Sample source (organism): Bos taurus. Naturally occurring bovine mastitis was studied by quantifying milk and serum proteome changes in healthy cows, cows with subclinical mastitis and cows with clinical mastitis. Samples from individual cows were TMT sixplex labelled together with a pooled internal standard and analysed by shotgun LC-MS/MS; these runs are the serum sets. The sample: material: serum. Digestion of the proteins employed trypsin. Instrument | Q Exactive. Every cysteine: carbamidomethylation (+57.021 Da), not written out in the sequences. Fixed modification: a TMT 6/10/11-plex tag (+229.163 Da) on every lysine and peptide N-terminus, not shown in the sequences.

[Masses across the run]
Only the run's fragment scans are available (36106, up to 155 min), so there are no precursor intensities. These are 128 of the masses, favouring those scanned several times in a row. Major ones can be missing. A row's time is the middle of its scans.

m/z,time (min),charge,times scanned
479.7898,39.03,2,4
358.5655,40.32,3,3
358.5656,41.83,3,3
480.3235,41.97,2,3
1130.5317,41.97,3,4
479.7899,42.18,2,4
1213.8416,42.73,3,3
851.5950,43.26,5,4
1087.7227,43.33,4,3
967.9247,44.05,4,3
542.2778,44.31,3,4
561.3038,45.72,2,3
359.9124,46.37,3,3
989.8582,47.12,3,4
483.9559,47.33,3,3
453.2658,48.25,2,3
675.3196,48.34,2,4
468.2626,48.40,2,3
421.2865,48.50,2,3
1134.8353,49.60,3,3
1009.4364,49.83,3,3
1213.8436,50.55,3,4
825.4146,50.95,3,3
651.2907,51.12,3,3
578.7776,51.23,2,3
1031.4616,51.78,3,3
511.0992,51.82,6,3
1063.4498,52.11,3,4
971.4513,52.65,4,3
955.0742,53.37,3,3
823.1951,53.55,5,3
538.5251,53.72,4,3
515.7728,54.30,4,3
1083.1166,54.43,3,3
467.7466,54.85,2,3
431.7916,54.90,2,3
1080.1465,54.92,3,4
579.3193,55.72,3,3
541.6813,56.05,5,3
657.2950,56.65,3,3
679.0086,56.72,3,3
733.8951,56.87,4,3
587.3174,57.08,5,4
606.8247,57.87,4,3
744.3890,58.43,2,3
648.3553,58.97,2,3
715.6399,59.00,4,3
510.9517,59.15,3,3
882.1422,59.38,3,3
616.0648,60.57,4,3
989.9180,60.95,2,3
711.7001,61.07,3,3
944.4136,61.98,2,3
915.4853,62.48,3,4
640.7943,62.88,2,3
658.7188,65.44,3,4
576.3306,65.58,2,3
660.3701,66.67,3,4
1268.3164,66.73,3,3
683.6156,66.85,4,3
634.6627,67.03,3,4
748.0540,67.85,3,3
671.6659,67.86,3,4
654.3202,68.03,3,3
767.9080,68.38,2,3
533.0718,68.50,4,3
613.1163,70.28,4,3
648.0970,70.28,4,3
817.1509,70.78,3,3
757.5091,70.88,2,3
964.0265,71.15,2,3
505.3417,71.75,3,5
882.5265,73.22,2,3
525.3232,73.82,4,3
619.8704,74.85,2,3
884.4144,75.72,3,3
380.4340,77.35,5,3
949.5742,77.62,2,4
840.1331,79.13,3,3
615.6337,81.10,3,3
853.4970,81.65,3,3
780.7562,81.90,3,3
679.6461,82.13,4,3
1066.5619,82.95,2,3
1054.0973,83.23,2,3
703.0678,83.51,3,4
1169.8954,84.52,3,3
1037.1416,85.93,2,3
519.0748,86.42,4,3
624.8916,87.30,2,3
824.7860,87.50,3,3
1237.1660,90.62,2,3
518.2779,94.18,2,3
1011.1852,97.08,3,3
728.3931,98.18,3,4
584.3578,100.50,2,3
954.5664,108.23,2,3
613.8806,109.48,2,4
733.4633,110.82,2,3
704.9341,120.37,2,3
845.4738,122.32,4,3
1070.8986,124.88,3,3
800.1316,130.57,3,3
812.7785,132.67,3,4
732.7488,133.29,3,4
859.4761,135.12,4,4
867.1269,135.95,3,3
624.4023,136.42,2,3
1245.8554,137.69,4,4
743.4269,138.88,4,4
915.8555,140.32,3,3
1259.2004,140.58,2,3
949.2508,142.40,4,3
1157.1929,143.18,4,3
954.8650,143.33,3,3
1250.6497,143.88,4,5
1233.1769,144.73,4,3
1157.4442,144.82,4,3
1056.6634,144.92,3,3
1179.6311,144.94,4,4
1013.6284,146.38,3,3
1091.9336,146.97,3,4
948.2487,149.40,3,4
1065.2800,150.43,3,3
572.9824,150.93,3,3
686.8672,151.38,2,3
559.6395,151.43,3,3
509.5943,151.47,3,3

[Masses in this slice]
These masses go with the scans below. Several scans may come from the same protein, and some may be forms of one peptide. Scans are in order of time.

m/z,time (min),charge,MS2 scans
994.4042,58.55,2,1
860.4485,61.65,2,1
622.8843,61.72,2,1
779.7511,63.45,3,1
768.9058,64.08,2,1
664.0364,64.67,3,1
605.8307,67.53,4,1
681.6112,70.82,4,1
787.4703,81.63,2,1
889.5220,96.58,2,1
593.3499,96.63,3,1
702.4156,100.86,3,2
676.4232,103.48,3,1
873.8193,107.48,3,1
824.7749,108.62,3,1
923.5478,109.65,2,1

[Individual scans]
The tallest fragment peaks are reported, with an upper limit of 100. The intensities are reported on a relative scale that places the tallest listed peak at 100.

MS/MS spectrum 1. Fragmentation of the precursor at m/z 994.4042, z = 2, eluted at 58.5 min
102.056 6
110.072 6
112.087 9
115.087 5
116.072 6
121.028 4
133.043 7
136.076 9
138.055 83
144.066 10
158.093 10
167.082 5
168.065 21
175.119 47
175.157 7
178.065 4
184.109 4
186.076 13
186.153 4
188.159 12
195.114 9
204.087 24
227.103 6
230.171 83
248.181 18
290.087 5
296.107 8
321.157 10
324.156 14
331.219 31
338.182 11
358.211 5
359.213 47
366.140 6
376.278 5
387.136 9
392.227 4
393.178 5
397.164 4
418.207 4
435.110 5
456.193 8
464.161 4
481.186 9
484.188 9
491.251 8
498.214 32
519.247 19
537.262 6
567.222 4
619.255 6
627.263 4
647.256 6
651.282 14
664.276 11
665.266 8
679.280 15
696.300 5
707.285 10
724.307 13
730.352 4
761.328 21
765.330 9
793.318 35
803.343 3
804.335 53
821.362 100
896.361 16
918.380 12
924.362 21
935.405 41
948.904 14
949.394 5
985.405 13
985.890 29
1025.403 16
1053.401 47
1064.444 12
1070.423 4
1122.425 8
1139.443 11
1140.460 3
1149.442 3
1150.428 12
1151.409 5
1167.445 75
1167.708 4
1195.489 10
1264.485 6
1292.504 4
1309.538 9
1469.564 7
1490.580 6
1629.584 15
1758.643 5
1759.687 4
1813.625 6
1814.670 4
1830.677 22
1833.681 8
Annotation: y1+ +R (175.119); y2+ +Y (338.182); y3+ +C (498.214); y4+ +E (627.263); y5+ +P (724.307); y6+ +P (821.362); y7+ +N (935.405); y8+ +E (1064.444); y9+ +M (1195.489); y10+ +N (1309.538); y11+ +C (1469.564); y12+ +C (1629.584); b1+ +E (359.213); b2+ +C (519.247); b3+ +C (679.280); b4+ +N (793.318); b5+ +M (924.362); b6+ +E (1053.401); b7+ +N (1167.445); b8+ +P (1264.485); b10+ +PE (1490.580); y1-NH3+ (158.093); y2-NH3+ (321.157); y3-NH3+ (481.186); y5-NH3+ (707.285); y6-H2O+ (803.343); y6-NH3+ (804.335); y7-NH3+ (918.380); y10-NH3+ (1292.504); b7-H2O+ (1149.442); b7-NH3+ (1150.428); a1+ (331.219); a2+ (491.251); a3+ (651.282); a5+ (896.361); a6+ (1025.403); a7+ (1139.443); precursor-H2O++ (985.405); precursor-NH3++ (985.890); int(PP) (195.114); int(PE) (227.103); int(PPE) (324.156); int(PEC) (387.136); int(CCN) (435.110); int(PPEC) (484.188); imm. E (102.056); imm. R-NH3 (112.087); imm. C(cam) (133.043); imm. Y (136.076); cleaved tag (230.171)
First choice: ECCNMENPPECYR, probability 99%
Source protein: Afamin (AFM, G3MYZ3)

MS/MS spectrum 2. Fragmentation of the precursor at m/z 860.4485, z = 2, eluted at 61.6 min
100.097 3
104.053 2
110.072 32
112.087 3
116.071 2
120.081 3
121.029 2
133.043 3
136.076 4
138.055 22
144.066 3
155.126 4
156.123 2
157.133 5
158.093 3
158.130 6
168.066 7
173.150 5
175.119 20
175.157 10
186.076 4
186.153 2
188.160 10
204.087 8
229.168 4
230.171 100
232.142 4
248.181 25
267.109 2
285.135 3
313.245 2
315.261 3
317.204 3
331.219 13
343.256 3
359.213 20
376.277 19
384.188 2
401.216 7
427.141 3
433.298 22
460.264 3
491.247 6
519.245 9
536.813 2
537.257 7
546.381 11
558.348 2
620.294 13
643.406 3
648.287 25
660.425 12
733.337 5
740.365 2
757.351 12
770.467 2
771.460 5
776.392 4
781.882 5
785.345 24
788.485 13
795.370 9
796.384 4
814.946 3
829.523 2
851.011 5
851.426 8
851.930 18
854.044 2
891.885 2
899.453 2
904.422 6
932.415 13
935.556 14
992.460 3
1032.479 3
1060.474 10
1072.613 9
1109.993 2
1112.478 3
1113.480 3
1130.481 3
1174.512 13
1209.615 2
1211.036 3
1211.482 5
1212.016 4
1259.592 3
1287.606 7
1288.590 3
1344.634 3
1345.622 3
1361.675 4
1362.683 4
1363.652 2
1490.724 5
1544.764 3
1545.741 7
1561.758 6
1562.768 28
Annotation: y1+ +K (376.277); y2+ +G (433.298); y3+ +L (546.381); y4+ +N (660.425); y5+ +Q (788.485); y6+ +F (935.556); y7+ +H (1072.613); y7++ (536.813); y9+ +CE (1361.675); b1+ +E (359.213); b2+ +C (519.245); b3+ +E (648.287); b4+ +H (785.345); b5+ +F (932.415); b6+ +Q (1060.474); b7+ +N (1174.512); b8+ +L (1287.606); b9+ +G (1344.634); y5-NH3+ (771.460); a1+ (331.219); a2+ (491.247); a3+ (620.294); a4+ (757.351); a5+ (904.422); a6+ (1032.479); precursor-NH3++ (851.930); int(EH) (267.109); int(HF) (285.135); int(CEH) (427.141); imm. H (110.072); imm. F (120.081); imm. C(cam) (133.043); cleaved tag (230.171); y9+ isotope (1362.683)
First choice: ECEHFQNLGK, probability 99%
Source protein: Afamin (AFM, G3MYZ3)

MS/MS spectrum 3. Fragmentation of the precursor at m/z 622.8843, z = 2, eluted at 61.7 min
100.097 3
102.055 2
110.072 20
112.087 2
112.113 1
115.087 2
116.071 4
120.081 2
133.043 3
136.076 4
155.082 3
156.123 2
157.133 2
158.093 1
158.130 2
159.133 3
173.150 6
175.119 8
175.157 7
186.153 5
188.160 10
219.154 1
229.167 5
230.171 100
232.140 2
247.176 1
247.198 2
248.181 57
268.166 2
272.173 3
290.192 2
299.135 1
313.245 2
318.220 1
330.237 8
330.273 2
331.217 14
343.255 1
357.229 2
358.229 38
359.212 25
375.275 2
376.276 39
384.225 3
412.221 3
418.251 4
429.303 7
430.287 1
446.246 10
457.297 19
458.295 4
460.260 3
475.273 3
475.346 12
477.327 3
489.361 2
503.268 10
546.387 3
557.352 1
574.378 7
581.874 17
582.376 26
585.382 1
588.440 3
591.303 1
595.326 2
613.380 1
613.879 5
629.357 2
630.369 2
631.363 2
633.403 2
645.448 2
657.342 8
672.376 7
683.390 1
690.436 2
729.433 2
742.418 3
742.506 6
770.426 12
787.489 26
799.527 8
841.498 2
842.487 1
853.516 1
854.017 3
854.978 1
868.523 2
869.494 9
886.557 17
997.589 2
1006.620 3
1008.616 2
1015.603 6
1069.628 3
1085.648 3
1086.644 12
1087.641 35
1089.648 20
Annotation: y1+ +K (376.276); y2+ +V (475.346); y4+ +GL (645.448); y5+ +P (742.506); y6+ +G (799.527); y7+ +S (886.557); b1+ +E (359.212); b2+ +S (446.246); b3+ +G (503.268); b5+ +PG (657.342); b6+ +L (770.426); b7+ +V (869.494); a1+ (331.217); a2+ (418.251); a3+ (475.273); a7+ (841.498); precursor-H2O++ (613.879); int(PGL) (268.166); int(SGPG) (299.135); imm. E (102.055); cleaved tag (230.171)
First choice: ESGPGLVK, probability 99%
Source protein: Ig heavy chain variable region (A0A6B9SDX9)

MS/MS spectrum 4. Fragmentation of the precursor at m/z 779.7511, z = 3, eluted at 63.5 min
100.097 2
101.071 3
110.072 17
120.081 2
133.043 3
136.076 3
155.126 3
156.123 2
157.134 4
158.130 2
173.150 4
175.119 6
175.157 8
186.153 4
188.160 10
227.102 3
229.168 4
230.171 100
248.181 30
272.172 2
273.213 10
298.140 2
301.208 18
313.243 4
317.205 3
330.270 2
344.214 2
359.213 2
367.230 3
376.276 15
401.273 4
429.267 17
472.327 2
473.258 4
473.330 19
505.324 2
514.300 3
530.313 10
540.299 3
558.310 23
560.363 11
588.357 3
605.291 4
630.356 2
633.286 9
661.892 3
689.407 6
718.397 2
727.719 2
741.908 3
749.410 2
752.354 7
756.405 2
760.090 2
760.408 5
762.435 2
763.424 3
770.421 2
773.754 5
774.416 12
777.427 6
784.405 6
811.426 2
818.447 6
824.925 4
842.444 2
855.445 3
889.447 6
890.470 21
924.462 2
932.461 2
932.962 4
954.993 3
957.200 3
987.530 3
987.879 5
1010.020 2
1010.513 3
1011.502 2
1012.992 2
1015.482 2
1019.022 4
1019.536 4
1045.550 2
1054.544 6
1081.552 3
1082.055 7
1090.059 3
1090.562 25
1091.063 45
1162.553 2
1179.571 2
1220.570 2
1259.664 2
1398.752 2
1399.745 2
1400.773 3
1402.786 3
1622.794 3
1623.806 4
Annotation: y1+ +K (376.276); y2+ +P (473.330); y3+ +S (560.363); y4+ +E (689.407); y5+ +E (818.447); y6++ +K (588.357); y7++ +F (661.892); y8++ +C (741.908); y9++ +A (777.427); y11++ +PE (890.470); y12++ +E (954.993); y13++ +Q (1019.022); b1+ +A (301.208); b2+ +Q (429.267); b3+ +E (558.310); b5+ +PE (784.405); b6+ +A (855.445); b7+ +C (1015.482); b8+ +F (1162.553); b9++ +K (760.408); b10++ +E (824.925); b11++ +E (889.447); b12++ +S (932.962); y3-NH3++ (272.172); y13-H2O++ (1010.020); y13-NH3++ (1010.513); b3-H2O+ (540.299); a1+ (273.213); a2+ (401.273); a3+ (530.313); precursor-H2O+++ (773.754); int(PEA) (298.140); int(FKEE) (763.424); imm. Q (101.071); imm. F (120.081); imm. C(cam) (133.043); cleaved tag (230.171)
First choice: AQEPEACFKEESPK, probability 99%
Source protein: Afamin (AFM, G3MYZ3)

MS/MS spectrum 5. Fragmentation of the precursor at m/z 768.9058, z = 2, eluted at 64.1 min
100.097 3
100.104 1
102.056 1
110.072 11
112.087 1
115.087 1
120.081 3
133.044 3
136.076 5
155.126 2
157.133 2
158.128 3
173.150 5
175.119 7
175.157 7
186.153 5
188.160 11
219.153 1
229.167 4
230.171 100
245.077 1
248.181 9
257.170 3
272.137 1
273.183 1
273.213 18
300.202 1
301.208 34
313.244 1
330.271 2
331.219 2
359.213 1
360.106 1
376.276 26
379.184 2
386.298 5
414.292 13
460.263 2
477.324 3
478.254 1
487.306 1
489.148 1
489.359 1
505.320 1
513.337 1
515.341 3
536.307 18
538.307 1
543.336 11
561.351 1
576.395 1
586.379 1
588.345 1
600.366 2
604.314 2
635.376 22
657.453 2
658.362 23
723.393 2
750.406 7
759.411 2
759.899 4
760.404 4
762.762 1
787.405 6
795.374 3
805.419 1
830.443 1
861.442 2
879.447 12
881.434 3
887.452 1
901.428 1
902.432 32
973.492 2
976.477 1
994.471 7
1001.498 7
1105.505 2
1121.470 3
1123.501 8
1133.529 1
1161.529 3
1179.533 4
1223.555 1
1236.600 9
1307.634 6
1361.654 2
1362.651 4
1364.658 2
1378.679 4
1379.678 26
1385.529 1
Annotation: y1+ +K (376.276); y2+ +C (536.307); y3+ +V (635.376); y4+ +D (750.406); y5+ +E (879.447); y6+ +D (994.471); y8+ +LE (1236.600); b1+ +A (301.208); b2+ +L (414.292); b3+ +E (543.336); b4+ +D (658.362); b5+ +E (787.405); b6+ +D (902.432); b7+ +V (1001.498); b8+ +C (1161.529); y5-H2O+ (861.442); y7-H2O+ (1105.505); a1+ (273.213); a2+ (386.298); a3+ (515.341); a5+ (759.411); a8+ (1133.529); precursor-H2O++ (759.899); int(ED) (245.077); int(DED) (360.106); int(EDED) (489.148); imm. E (102.056); imm. C(cam) (133.044); cleaved tag (230.171); precursor-H2O++ isotope (760.404)
First choice: ALEDEDVCK, probability 99%
Source protein: Selenoprotein P (SELENOP, P49907)

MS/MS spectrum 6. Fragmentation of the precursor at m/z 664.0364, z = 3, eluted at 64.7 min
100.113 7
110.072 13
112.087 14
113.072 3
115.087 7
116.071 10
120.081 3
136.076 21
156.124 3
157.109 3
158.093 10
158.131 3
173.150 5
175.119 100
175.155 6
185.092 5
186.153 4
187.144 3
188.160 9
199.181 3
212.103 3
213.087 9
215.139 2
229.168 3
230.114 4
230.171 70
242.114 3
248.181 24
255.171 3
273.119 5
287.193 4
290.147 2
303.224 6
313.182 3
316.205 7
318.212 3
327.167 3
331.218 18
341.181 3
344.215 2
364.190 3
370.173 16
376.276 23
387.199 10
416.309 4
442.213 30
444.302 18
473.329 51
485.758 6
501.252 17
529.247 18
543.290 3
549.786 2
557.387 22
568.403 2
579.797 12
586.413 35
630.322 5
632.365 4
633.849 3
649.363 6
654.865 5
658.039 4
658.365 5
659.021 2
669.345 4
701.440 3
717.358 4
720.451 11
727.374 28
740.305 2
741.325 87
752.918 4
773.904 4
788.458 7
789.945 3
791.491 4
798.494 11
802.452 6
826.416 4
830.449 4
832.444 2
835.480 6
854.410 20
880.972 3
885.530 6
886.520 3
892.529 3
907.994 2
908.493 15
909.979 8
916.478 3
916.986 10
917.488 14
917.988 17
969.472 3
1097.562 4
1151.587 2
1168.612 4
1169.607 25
Annotation: y1+ +R (175.119); y2+ +D (290.147); y3+ +P (387.199); y5+ +GV (543.290); y6+ +S (630.322); y7+ +P (727.374); y7++ (364.190); y13++ (717.358); y14++ +I (773.904); y15++ +I (830.449); b1+ +T (331.218); b2+ +I (444.302); b3+ +I (557.387); b4+ +Y (720.451); b9++ (632.365); b12++ +PSG (752.918); b13++ +V (802.452); b15++ +PD (908.493); y1-H2O+ (157.109); y1-NH3+ (158.093); y2-NH3+ (273.119); y3-NH3+ (370.173); a1+ (303.224); a2+ (416.309); precursor-H2O+++ (658.039); precursor-NH3+++ (658.365); int(PSG) (242.114); int(PSGV) (341.181); imm. R-NH3 (112.087); imm. Y (136.076); cleaved tag (230.171)
First choice: TIIYGSSRRPSGVPDR, probability 90%
Source protein: Ig lamda chain variable region (A0A6B9SCH7)

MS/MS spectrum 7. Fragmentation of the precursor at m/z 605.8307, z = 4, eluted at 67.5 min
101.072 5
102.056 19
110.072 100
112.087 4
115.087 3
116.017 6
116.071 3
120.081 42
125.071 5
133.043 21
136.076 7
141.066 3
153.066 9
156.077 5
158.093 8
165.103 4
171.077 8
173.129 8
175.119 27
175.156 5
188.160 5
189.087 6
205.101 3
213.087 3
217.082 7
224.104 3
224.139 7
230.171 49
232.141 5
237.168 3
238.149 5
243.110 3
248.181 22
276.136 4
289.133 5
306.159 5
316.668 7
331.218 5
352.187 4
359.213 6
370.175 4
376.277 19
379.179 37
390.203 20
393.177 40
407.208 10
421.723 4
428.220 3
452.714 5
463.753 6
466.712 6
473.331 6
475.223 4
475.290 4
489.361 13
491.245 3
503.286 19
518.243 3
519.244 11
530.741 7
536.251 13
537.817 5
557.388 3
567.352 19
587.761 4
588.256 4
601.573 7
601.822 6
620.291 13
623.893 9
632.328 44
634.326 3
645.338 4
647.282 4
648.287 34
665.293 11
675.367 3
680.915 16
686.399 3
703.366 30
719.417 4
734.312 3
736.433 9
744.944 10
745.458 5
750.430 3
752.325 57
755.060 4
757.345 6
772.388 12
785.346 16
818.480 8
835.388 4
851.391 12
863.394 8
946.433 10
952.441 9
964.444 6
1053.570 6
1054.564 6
Compared with scan 2, the neutral mass is about 700.41 Da heavier. Shared peaks include scan 2's b1+, b2+, b3+, b4+ and y1+.
Annotation: y1+ +K (376.277); y2+ +L (489.361); y4+ +DD (719.417); y6++ +GK (567.352); y7++ +L (623.893); y8++ +N (680.915); y9++ +Q (744.944); y10++ +F (818.480); b1+ +E (359.213); b2+ +C (519.244); b3+ +E (648.287); b4+ +H (785.346); b4++ (393.177); b5++ +F (466.712); b6++ +Q (530.741); b7++ +N (587.761); y9-NH3++ (736.433); a1+ (331.218); a2+ (491.245); a3+ (620.291); precursor-NH3++++ (601.573); int(GKDD) (645.338); imm. Q (101.072); imm. E (102.056); imm. H (110.072); imm. F (120.081); imm. C(cam) (133.043); cleaved tag (230.171); precursor-NH3++++ isotope (601.822)
First choice: ECEHFQNLGKDDLK, probability 99%
Source protein: Afamin (AFM, G3MYZ3)

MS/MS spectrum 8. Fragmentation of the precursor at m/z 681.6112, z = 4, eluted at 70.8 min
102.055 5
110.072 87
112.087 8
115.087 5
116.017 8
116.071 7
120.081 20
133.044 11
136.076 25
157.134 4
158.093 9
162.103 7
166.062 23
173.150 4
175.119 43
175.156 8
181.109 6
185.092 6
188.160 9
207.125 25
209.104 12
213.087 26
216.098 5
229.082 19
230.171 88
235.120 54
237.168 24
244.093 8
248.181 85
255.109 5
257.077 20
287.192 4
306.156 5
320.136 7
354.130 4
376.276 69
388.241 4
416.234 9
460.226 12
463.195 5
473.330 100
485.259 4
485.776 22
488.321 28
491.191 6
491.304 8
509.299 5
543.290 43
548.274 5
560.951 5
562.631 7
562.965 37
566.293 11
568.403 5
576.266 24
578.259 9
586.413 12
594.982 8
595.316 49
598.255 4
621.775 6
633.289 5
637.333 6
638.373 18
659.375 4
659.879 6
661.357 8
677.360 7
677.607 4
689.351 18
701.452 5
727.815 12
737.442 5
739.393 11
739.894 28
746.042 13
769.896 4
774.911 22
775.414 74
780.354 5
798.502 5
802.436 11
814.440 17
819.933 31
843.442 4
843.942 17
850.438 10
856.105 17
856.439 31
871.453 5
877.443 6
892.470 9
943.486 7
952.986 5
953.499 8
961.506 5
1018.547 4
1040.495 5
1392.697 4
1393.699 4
Annotation: y1+ +R (175.119); y4+ +LSL (488.321); y7+ +PND (814.440); y8++ +R (485.776); y9++ +D (543.290); y14++ (961.506); b1+ +G (287.192); b2+ +E (416.234); b3+ +C (576.266); b4+ +I (689.351); b5+ +I (802.436); b10++ (819.933); b11++ +D (877.443); b12+++ +R (637.333); b15+++ +PND (746.042); b18+++ +LSL (850.438); y1-NH3+ (158.093); y13-NH3++ (871.453); y14-NH3++ (952.986); a2+ (388.241); a3+ (548.274); a4+ (661.357); precursor-NH3++++ (677.360); imm. E (102.055); imm. R-NH3 (112.087); imm. C(cam) (133.044); imm. Y (136.076); cleaved tag (230.171); precursor-NH3++++ isotope (677.607)
First choice: GECIIYSNKDDRPNDLSLR, probability 99%
Source protein: Afamin (AFM, G3MYZ3)

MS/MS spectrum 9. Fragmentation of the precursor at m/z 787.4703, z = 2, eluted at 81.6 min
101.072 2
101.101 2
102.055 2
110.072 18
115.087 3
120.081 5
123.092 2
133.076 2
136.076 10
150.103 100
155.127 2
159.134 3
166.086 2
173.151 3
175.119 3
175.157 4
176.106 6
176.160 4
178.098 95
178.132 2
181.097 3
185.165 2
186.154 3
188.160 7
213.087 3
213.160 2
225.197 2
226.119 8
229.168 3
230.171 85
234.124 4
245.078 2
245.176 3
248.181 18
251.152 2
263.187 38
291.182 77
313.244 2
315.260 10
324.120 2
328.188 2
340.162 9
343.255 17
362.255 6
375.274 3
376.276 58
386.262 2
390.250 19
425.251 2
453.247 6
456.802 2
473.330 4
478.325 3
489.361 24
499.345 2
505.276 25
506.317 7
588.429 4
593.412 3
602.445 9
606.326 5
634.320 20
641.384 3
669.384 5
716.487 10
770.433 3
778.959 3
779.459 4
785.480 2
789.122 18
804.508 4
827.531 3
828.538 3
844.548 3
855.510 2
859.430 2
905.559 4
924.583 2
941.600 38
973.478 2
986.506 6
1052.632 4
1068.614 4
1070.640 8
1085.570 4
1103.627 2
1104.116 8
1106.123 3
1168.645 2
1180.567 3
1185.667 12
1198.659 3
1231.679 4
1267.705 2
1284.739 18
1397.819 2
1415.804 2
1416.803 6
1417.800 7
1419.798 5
Annotation: y1+ +K (376.276); y2+ +I (489.361); y3+ +V (588.429); y5+ +SE (804.508); y6+ +T (905.559); y7+ +Y (1068.614); y8+ +Y (1231.679); b1+ +L (343.255); b2+ +Y (506.317); b3+ +Y (669.384); b4+ +T (770.433); b6+ +SE (986.506); b7+ +V (1085.570); b8+ +I (1198.659); a1+ (315.260); a2+ (478.325); a3+ (641.384); precursor-NH3++ (778.959); imm. E (102.055); imm. Y (136.076); cleaved tag (230.171); precursor-NH3++ isotope (779.459)
First choice: LYYTSEVIK, probability 99%
Source protein: Complement C1r subcomponent (C1R, A0A3Q1MGP1)

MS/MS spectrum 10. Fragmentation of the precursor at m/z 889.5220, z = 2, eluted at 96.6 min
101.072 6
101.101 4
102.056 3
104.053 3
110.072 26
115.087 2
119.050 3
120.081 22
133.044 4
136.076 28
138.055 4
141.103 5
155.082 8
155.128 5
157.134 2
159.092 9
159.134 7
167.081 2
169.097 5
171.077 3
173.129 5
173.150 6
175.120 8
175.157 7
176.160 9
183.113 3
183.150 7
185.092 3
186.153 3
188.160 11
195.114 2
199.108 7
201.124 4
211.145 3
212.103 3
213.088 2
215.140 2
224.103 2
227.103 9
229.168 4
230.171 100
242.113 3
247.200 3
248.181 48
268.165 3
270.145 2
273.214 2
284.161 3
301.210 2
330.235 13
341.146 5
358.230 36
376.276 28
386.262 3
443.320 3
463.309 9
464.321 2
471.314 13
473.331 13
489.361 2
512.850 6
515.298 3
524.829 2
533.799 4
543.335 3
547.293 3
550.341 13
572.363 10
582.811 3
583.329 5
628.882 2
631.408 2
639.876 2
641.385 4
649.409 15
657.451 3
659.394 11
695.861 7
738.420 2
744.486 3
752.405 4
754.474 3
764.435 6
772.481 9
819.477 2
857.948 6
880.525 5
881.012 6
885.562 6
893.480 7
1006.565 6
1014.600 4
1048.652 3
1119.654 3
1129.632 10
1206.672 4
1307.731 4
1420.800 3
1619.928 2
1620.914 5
Annotation: y1+ +K (376.276); y2+ +S (463.309); y3+ +S (550.341); y4+ +V (649.409); y5+ +D (764.435); y6+ +E (893.480); y7+ +L (1006.565); y8+ +L (1119.654); y9+ +S (1206.672); y10+ +T (1307.731); y11+ +L (1420.800); b1+ +Q (358.230); b2+ +L (471.314); b3+ +T (572.363); b4+ +S (659.394); b5+ +L (772.481); b6+ +L (885.562); b7+ +E (1014.600); b8+ +D (1129.632); b4-H2O+ (641.385); b5-H2O+ (754.474); a1+ (330.235); a2+ (443.320); a5+ (744.486); precursor-NH3++ (881.012); imm. Q (101.072); imm. E (102.056); cleaved tag (230.171)
First choice: QLTSLLEDVSSK, probability 99%
Source protein: Afamin (AFM, G3MYZ3)

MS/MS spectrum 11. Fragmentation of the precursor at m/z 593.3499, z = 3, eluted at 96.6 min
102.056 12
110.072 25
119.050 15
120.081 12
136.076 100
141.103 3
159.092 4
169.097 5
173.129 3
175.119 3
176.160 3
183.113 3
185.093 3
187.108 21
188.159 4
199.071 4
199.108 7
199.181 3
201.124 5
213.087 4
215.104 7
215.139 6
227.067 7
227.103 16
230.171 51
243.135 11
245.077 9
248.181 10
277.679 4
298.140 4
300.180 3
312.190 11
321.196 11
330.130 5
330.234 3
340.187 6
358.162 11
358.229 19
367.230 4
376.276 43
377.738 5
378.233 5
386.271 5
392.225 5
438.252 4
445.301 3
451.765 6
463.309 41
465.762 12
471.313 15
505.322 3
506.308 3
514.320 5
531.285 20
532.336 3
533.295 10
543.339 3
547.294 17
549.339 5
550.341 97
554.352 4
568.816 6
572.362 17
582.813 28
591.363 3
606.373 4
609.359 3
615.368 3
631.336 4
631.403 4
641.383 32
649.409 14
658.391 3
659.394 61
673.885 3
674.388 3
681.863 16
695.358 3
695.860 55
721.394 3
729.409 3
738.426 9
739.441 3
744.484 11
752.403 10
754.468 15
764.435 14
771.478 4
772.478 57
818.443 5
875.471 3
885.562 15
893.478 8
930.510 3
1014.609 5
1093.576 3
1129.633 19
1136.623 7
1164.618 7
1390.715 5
Same neutral mass as scan 10, at another charge and at about the same time. Recurring here: scan 10's b7+, b8+, y1+, y2+, y3+, y4+, y5+ and y6+.
Annotation: y1+ +K (376.276); y2+ +S (463.309); y3+ +S (550.341); y4+ +V (649.409); y5+ +D (764.435); y6+ +E (893.478); b1+ +Q (358.229); b2+ +L (471.313); b3+ +T (572.362); b4+ +S (659.394); b5+ +L (772.478); b6+ +L (885.562); b7+ +E (1014.609); b8+ +D (1129.633); y2-H2O+ (445.301); y3-H2O+ (532.336); y4-H2O+ (631.403); y6-H2O+ (875.471); b3-H2O+ (554.352); b4-H2O+ (641.383); b5-H2O+ (754.468); a1+ (330.234); a5+ (744.484); int(VS-H2O) (169.097); int(SL-CO) (173.129); int(SL-H2O) (183.113); int(VS) (187.108); int(SL) (201.124); int(DV) (215.104); int(LT) (215.139); int(ED-H2O) (227.067); int(LE) (243.135); int(ED) (245.077); int(LED) (358.162); imm. E (102.056); cleaved tag (230.171)
First choice: QLTSLLEDVSSK, probability 99%
Source protein: Afamin (AFM, G3MYZ3)

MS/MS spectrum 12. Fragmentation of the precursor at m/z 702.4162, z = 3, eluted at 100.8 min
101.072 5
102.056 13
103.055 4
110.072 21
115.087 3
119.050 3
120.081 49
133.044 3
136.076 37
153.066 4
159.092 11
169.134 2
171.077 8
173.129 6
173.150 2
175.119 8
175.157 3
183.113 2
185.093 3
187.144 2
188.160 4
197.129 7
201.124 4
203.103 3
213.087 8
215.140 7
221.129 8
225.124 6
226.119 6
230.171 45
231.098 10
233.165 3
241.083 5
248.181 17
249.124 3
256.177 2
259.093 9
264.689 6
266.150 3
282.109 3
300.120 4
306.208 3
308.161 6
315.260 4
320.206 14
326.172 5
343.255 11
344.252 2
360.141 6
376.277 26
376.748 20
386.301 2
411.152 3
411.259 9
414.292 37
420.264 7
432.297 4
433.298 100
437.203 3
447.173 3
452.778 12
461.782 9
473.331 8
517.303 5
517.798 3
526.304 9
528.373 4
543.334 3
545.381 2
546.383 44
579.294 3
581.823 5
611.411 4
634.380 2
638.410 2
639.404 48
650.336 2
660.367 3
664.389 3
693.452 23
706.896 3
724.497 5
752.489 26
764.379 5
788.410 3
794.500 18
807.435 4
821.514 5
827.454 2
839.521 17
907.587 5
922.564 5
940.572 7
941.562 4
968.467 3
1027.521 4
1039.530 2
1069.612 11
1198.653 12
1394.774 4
Annotation: y1+ +K (376.277); y2+ +G (433.298); y3+ +L (546.383); y4+ +F (693.452); y5+ +T (794.500); y6+ +L (907.587); b1+ +L (343.255); b2+ +A (414.292); b4+ +PQ (639.404); b5+ +L (752.489); b6+ +S (839.521); b7+ +T (940.572); b8+ +E (1069.612); b9+ +E (1198.653); y3-H2O+ (528.373); b6-H2O+ (821.514); b7-H2O+ (922.564); b11-H2O+ (1394.774); a1+ (315.260); a2+ (386.301); a4+ (611.411); a5+ (724.497); int(LS-CO) (173.129); int(LS-H2O) (183.113); int(LT-CO) (187.144); int(LT-H2O) (197.129); int(LS) (201.124); int(TE-CO) (203.103); int(TE-H2O) (213.087); int(LT) (215.140); int(TF-CO) (221.129); int(PQ) (226.119); int(TE) (231.098); int(EE-H2O) (241.083); int(TF) (249.124); int(EE) (259.093); int(TEE) (360.141); int(STEE) (447.173); imm. Q (101.072); imm. E (102.056); imm. F (120.081); cleaved tag (230.171)
First choice: LAPQLSTEELTFLGK, probability 99%
Source protein: Afamin (AFM, G3MYZ3)

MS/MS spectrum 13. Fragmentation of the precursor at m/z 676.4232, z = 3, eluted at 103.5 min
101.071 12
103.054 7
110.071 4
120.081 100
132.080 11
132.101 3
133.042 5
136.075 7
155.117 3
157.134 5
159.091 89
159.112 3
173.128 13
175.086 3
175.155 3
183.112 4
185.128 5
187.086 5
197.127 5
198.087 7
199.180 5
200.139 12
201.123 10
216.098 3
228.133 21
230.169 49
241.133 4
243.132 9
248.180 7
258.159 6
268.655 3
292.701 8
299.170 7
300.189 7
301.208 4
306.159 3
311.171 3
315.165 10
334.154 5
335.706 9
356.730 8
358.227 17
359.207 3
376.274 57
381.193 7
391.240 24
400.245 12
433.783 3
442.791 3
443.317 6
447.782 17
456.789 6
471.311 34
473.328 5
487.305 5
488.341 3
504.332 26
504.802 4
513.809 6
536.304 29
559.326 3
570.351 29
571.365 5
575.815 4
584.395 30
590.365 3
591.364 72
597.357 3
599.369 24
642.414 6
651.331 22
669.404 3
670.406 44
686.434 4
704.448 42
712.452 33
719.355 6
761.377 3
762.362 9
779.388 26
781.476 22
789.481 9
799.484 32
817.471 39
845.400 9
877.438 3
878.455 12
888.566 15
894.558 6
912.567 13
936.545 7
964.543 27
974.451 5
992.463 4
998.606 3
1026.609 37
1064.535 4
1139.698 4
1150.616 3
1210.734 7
Annotation: y1+ +K (376.274); y2+ +Q (504.332); y3+ +S (591.364); y4+ +L (704.448); y6+ +AI (888.566); b1+ +Q (358.227); b2+ +I (471.311); b3+ +L (584.395); b4+ +Q (712.452); b5+ +S (799.484); b6+ +I (912.567); b7+ +N (1026.609); b8+ +I (1139.698); b9+ +A (1210.734); y2-NH3+ (487.305); y4-H2O+ (686.434); b5-H2O+ (781.476); b6-H2O+ (894.558); a2+ (443.317); int(NIA) (299.170); int(SIN) (315.165); imm. Q (101.071); cleaved tag (230.169)
First choice: QILQSINIAILSQK, probability 90%
Source protein: Afamin (AFM, G3MYZ3)
Likely interfering peptide: AGLQAFFWVQDCK (3+, m/z 676.69): y2+ (536.304); b4+ (599.369); y3+ (651.331); b5+ (670.406); y4+ (779.388); b6+ (817.471); y5+ (878.455); b7+ (964.543); y6+ (1064.535); b8+ (1150.616)

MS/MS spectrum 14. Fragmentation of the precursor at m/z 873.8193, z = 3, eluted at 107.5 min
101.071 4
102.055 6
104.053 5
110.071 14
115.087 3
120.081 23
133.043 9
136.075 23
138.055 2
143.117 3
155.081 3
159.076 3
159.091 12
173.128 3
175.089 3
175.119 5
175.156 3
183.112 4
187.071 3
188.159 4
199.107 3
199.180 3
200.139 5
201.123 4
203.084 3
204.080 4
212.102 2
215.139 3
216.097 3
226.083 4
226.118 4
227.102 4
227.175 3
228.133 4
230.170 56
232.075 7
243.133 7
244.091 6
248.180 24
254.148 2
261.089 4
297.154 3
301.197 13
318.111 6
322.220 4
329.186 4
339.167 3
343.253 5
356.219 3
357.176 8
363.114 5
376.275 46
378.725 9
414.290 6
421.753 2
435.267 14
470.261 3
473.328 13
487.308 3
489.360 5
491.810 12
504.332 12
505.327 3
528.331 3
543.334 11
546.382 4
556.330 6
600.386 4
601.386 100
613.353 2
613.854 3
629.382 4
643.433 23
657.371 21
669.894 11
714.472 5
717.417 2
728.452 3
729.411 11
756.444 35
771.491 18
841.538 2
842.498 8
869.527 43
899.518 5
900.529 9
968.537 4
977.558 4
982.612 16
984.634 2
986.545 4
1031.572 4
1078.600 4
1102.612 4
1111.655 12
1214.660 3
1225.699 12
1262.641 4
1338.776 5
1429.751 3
Annotation: y1+ +K (376.275); y2+ +Q (504.332); y3+ +P (601.386); y3++ (301.197); y4+ +L (714.472); y5+ +G (771.491); y6+ +E (900.529); b1+ +L (343.253); b2+ +A (414.290); b3+ +N (528.331); b4+ +E (657.371); b5+ +V (756.444); b6+ +L (869.527); b7+ +L (982.612); b8+ +E (1111.655); b9+ +N (1225.699); b10+ +I (1338.776); y2-NH3+ (487.308); a4+ (629.382); a5+ (728.452); a6+ (841.538); int(EG-CO) (159.076); int(EG) (187.071); int(LL-CO) (199.180); int(NI-CO) (200.139); int(CA-CO) (204.080); int(LE-CO) (215.139); int(NE-CO) (216.097); int(NE-H2O) (226.083); int(PQ) (226.118); int(LL) (227.175); int(NI) (228.133); int(CA) (232.075); int(LE) (243.133); int(NE) (244.091); int(LEN-H2O) (339.167); int(LLE) (356.219); int(LEN) (357.176); int(LLEN) (470.261); imm. Q (101.071); imm. E (102.055); imm. M (104.053); imm. C(cam) (133.043); cleaved tag (230.170)
First choice: LANEVLLENICAM[Oxidation]EGLPQK as its M+3 isotope, probability 99%
Source protein: Afamin (AFM, G3MYZ3)

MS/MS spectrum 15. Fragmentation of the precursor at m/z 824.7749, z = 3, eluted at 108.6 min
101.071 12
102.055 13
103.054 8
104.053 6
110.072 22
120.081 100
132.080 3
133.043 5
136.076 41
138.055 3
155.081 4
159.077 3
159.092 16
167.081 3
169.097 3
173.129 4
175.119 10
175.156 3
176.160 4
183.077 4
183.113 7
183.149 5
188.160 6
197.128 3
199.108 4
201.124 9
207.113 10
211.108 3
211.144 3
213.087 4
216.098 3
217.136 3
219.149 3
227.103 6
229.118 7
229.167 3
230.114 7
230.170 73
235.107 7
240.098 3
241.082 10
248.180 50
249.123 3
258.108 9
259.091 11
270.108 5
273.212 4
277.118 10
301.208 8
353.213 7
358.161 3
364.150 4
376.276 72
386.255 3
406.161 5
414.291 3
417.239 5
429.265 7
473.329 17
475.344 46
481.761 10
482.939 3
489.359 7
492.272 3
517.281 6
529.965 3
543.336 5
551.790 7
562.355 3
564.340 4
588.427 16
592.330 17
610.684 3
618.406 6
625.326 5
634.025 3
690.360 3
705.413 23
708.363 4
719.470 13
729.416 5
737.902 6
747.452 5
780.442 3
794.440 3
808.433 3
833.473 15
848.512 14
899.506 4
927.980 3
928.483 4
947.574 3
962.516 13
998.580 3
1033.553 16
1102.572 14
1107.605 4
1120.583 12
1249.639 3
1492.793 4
Annotation: y1+ +K (376.276); y2+ +V (475.344); y3+ +L (588.427); y4+ +M (719.470); y5+ +E (848.512); y6+ +V (947.574); b1+ +A (301.208); b2+ +Q (429.265); b3+ +Y (592.330); b4+ +I (705.413); b5+ +Q (833.473); b6+ +E (962.516); b7+ +A (1033.553); b8+ +S (1120.583); y11-H2O+ (1492.793); b8-H2O+ (1102.572); b9-H2O+ (1249.639); a1+ (273.212); a3+ (564.340); int(AS) (159.077); int(EV-CO) (201.124); int(SF-CO) (207.113); int(EV-H2O) (211.108); int(EV) (229.118); int(QE-CO) (230.114); int(SF) (235.107); int(QE-H2O) (240.098); int(EE-H2O) (241.082); int(FE-CO) (249.123); int(QE) (258.108); int(EE) (259.091); int(FE) (277.118); int(EEV) (358.161); int(SFE) (364.150); int(FEE) (406.161); imm. Q (101.071); imm. E (102.055); imm. M (104.053); imm. F (120.081); imm. Y (136.076); cleaved tag (230.170)
First choice: AQYIQEASFEEVEMLVK, probability 99%
Source protein: Afamin (AFM, G3MYZ3)

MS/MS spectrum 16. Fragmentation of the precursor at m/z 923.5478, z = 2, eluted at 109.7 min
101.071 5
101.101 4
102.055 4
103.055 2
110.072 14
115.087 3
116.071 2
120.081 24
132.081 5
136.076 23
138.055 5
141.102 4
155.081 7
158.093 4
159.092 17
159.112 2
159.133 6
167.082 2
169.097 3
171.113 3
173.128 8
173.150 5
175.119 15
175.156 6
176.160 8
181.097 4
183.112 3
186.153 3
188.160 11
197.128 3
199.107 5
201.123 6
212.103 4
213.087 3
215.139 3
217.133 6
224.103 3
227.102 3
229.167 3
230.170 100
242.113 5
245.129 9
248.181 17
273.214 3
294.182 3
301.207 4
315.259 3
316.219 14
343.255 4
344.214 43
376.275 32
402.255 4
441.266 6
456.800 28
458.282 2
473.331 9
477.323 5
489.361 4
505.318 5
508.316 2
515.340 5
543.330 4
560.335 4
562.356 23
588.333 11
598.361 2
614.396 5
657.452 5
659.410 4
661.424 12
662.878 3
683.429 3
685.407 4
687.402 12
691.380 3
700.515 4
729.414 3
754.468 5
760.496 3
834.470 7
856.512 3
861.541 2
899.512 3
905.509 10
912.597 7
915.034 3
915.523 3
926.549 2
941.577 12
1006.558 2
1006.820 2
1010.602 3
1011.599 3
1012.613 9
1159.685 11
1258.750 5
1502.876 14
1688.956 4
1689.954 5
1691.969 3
Annotation: y1+ +R (175.119); y9+ (941.577); y10+ +A (1012.613); y11+ +F (1159.685); y12+ +V (1258.750); y14+ +PF (1502.876); b1+ +N (344.214); b2+ +P (441.266); b3+ +F (588.333); b4+ +V (687.402); b5+ +F (834.470); b6+ +A (905.509); y1-NH3+ (158.093); a1+ (316.219); a3+ (560.335); a4+ (659.410); precursor-NH3++ (915.034); imm. F (120.081); cleaved tag (230.170)
First choice: NPFVFAPTLLTVAAR, probability 99%
Source protein: Afamin (AFM, G3MYZ3)

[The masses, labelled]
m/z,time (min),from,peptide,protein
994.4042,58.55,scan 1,ECCNMENPPECYR,AFM
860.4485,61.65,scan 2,ECEHFQNLGK,AFM
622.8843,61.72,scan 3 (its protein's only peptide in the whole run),ESGPGLVK,Ig heavy chain variable region (A0A6B9SDX9) (rests on one peptide)
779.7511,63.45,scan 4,AQEPEACFKEESPK,AFM
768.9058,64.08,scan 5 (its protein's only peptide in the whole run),ALEDEDVCK,SELENOP (rests on one peptide)
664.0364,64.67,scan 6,TIIYGSSRRPSGVPDR,Ig lamda chain variable region (A0A6B9SCH7)
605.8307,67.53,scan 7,ECEHFQNLGKDDLK,AFM
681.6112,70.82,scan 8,GECIIYSNKDDRPNDLSLR,AFM
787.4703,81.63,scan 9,LYYTSEVIK,C1R
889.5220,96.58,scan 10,QLTSLLEDVSSK,AFM
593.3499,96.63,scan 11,QLTSLLEDVSSK,AFM
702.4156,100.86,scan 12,LAPQLSTEELTFLGK,AFM
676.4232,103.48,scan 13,QILQSINIAILSQK,AFM
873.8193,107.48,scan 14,LANEVLLENICAM[Oxidation]EGLPQK as its M+3 isotope,AFM
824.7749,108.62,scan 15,AQYIQEASFEEVEMLVK,AFM
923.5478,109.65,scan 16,NPFVFAPTLLTVAAR,AFM

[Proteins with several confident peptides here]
- Scans 1, 2, 4, 7, 8, 10, 11, 12, 13, 14, 15 and 16: 11 peptides of Afamin (AFM, G3MYZ3). These scans cover residues 52-68, 89-107, 170-184, 233-246, 254-265, 311-329, 383-395, 415-428, 438-452 and 583-596 of its 604 residues.